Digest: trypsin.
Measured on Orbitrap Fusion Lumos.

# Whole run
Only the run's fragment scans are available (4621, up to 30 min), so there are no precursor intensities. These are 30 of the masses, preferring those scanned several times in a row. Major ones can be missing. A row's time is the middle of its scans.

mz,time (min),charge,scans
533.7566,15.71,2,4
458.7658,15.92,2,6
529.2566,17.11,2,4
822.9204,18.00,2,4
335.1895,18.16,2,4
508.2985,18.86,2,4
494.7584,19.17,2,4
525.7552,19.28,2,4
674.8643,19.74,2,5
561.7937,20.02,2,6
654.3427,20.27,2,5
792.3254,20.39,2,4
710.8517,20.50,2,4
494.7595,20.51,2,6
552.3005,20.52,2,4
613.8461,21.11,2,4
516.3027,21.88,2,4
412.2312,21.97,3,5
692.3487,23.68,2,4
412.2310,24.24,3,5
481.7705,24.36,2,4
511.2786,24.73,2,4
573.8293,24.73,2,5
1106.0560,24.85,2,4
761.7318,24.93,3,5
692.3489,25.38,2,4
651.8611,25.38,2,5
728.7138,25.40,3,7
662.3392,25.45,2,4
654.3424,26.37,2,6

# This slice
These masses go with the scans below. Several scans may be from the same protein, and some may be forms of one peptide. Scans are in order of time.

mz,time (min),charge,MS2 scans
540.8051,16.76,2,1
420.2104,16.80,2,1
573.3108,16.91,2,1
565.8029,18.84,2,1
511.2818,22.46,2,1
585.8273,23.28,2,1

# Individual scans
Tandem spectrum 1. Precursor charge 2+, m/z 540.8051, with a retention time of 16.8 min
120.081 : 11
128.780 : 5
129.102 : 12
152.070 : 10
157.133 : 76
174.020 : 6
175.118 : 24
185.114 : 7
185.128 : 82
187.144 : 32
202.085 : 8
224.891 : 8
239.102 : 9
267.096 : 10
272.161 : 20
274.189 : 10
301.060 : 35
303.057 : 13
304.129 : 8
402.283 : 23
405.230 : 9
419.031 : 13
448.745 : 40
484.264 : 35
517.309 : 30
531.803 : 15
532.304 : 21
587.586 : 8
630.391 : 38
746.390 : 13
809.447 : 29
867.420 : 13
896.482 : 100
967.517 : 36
Likeliest peptide: LASLEELKR + a sodium ion in place of a proton (+21.982 Da) (site open) (0.90)
Matched peaks:
- y7, 896.48
- b2, 185.13
- a2, 157.13
- y7++, 448.75
- y8, 967.52
- y8++, 484.26
- y6, 809.45
- y1, 175.12
- b3, 272.16
- precursor-H2O++, 531.80
- y6++, 405.23

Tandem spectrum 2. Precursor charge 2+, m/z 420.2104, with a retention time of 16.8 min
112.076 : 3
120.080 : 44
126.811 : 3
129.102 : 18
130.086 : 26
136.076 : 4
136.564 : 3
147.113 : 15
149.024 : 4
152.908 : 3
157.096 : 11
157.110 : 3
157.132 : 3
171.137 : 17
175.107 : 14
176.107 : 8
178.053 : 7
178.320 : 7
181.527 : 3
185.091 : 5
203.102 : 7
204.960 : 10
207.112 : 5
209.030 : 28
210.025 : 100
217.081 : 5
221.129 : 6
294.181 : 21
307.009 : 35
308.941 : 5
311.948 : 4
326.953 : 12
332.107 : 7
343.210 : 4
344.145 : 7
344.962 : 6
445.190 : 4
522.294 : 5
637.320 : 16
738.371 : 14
Likeliest peptide: TTDDIFK (0.98)
Matched peaks:
- F immonium, 120.08
- y1-NH3, 130.09
- y2, 294.18
- y1-H2O, 129.10
- y5, 637.32
- y1, 147.11
- a2, 175.11
- y6, 738.37
- internal-DDI, 344.15
- b2, 203.10
- internal-TDD, 332.11
- b2-H2O, 185.09
- y4, 522.29
- internal-TDDI, 445.19

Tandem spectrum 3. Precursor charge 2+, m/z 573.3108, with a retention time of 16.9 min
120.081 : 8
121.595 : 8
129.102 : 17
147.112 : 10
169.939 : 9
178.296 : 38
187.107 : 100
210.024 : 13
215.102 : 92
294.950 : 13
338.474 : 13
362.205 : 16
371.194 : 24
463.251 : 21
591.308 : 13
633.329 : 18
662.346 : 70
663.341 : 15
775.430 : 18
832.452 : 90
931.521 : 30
Likeliest peptide: DVVGIAQTGTGK (0.99)
Matched peaks:
- a2, 187.11
- b2, 215.10
- y9, 832.45
- y7, 662.35
- y10, 931.52
- b4, 371.19
- y5, 463.25
- y8, 775.43
- y1-H2O, 129.10
- y4, 362.21
- y6, 591.31
- y1, 147.11

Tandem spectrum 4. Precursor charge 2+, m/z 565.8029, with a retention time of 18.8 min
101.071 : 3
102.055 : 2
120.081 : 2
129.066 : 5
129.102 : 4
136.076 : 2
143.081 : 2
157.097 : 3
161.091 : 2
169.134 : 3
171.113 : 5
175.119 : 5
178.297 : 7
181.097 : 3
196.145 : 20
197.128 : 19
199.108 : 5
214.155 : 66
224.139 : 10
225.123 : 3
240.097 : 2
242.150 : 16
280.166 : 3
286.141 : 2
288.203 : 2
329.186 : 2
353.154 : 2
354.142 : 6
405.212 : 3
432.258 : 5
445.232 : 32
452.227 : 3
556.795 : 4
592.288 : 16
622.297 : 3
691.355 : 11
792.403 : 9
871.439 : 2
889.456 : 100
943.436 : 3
Likeliest peptide: QIPTVC(+57.02)GSLR (0.99)
Matched peaks:
- y8, 889.46
- a2, 214.16
- y8++, 445.23
- b2, 242.15
- y5, 592.29
- y6, 691.36
- b2-H2O, 224.14
- y7, 792.40
- internal-PT, 199.11
- y1, 175.12
- internal-PT-CO, 171.11
- y4, 432.26
- precursor-H2O++, 556.80
- b2-NH3, 225.12
- internal-PT-H2O, 181.10
- a1, 101.07
- y8-H2O, 871.44
- y2, 288.20

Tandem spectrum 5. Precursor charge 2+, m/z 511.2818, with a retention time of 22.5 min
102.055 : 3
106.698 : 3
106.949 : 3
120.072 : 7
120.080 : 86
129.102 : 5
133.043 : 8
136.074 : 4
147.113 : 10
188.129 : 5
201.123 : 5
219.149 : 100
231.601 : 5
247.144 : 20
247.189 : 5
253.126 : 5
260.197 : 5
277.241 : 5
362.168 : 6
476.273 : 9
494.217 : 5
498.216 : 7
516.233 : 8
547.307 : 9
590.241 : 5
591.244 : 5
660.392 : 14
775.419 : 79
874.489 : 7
Likeliest peptide: FVDLADTIK (0.99)
Matched peaks:
- a2, 219.15
- F immonium, 120.08
- y7, 775.42
- b2, 247.14
- y6, 660.39
- y1, 147.11
- y5, 547.31
- y4, 476.27
- y8, 874.49
- b3, 362.17
- y2, 260.20
- y1-H2O, 129.10

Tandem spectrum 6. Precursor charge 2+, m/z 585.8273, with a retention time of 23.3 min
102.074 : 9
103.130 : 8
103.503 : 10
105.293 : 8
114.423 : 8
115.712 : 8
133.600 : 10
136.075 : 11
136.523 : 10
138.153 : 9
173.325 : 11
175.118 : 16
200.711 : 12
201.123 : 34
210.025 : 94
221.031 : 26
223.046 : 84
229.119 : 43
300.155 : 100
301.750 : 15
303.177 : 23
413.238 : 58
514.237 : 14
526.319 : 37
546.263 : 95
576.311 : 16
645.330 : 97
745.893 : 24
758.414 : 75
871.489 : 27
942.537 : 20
Likeliest peptide: DLALLVGADQR (0.99)
Matched peaks:
- b3, 300.16
- y6, 645.33
- y5, 546.26
- y7, 758.41
- b4, 413.24
- b2, 229.12
- b5, 526.32
- a2, 201.12
- y8, 871.49
- y2, 303.18
- y9, 942.54
- y1, 175.12

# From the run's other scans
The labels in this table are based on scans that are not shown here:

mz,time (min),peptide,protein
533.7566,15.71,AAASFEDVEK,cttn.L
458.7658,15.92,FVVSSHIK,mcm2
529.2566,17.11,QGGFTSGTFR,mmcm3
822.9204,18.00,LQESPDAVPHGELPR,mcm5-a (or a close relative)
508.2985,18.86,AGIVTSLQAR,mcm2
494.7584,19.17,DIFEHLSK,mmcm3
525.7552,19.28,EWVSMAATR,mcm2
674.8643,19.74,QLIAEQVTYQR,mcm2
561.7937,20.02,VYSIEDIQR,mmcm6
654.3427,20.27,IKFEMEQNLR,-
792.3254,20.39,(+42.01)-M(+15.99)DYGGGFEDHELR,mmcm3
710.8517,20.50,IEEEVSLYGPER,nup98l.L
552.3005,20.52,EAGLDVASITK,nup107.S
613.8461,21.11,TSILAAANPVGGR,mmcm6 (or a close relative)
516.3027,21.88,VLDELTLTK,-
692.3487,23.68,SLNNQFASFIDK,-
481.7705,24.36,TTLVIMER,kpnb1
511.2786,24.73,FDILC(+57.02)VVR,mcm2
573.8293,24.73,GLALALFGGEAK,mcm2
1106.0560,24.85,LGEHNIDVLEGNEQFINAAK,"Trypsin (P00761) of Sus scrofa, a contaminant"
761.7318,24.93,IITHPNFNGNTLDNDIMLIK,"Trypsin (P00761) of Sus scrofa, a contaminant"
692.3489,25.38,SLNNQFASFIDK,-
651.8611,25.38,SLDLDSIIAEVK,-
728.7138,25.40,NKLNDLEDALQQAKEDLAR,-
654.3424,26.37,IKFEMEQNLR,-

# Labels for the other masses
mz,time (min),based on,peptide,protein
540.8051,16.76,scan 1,LASLEELKR + a sodium ion in place of a proton (+21.982 Da) (site open),-
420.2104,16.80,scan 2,TTDDIFK,-
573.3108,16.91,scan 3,DVVGIAQTGTGK,-
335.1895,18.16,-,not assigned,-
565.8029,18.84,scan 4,QIPTVC(+57.02)GSLR,-
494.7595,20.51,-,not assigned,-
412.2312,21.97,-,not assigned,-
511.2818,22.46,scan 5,FVDLADTIK,-
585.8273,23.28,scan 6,DLALLVGADQR,-
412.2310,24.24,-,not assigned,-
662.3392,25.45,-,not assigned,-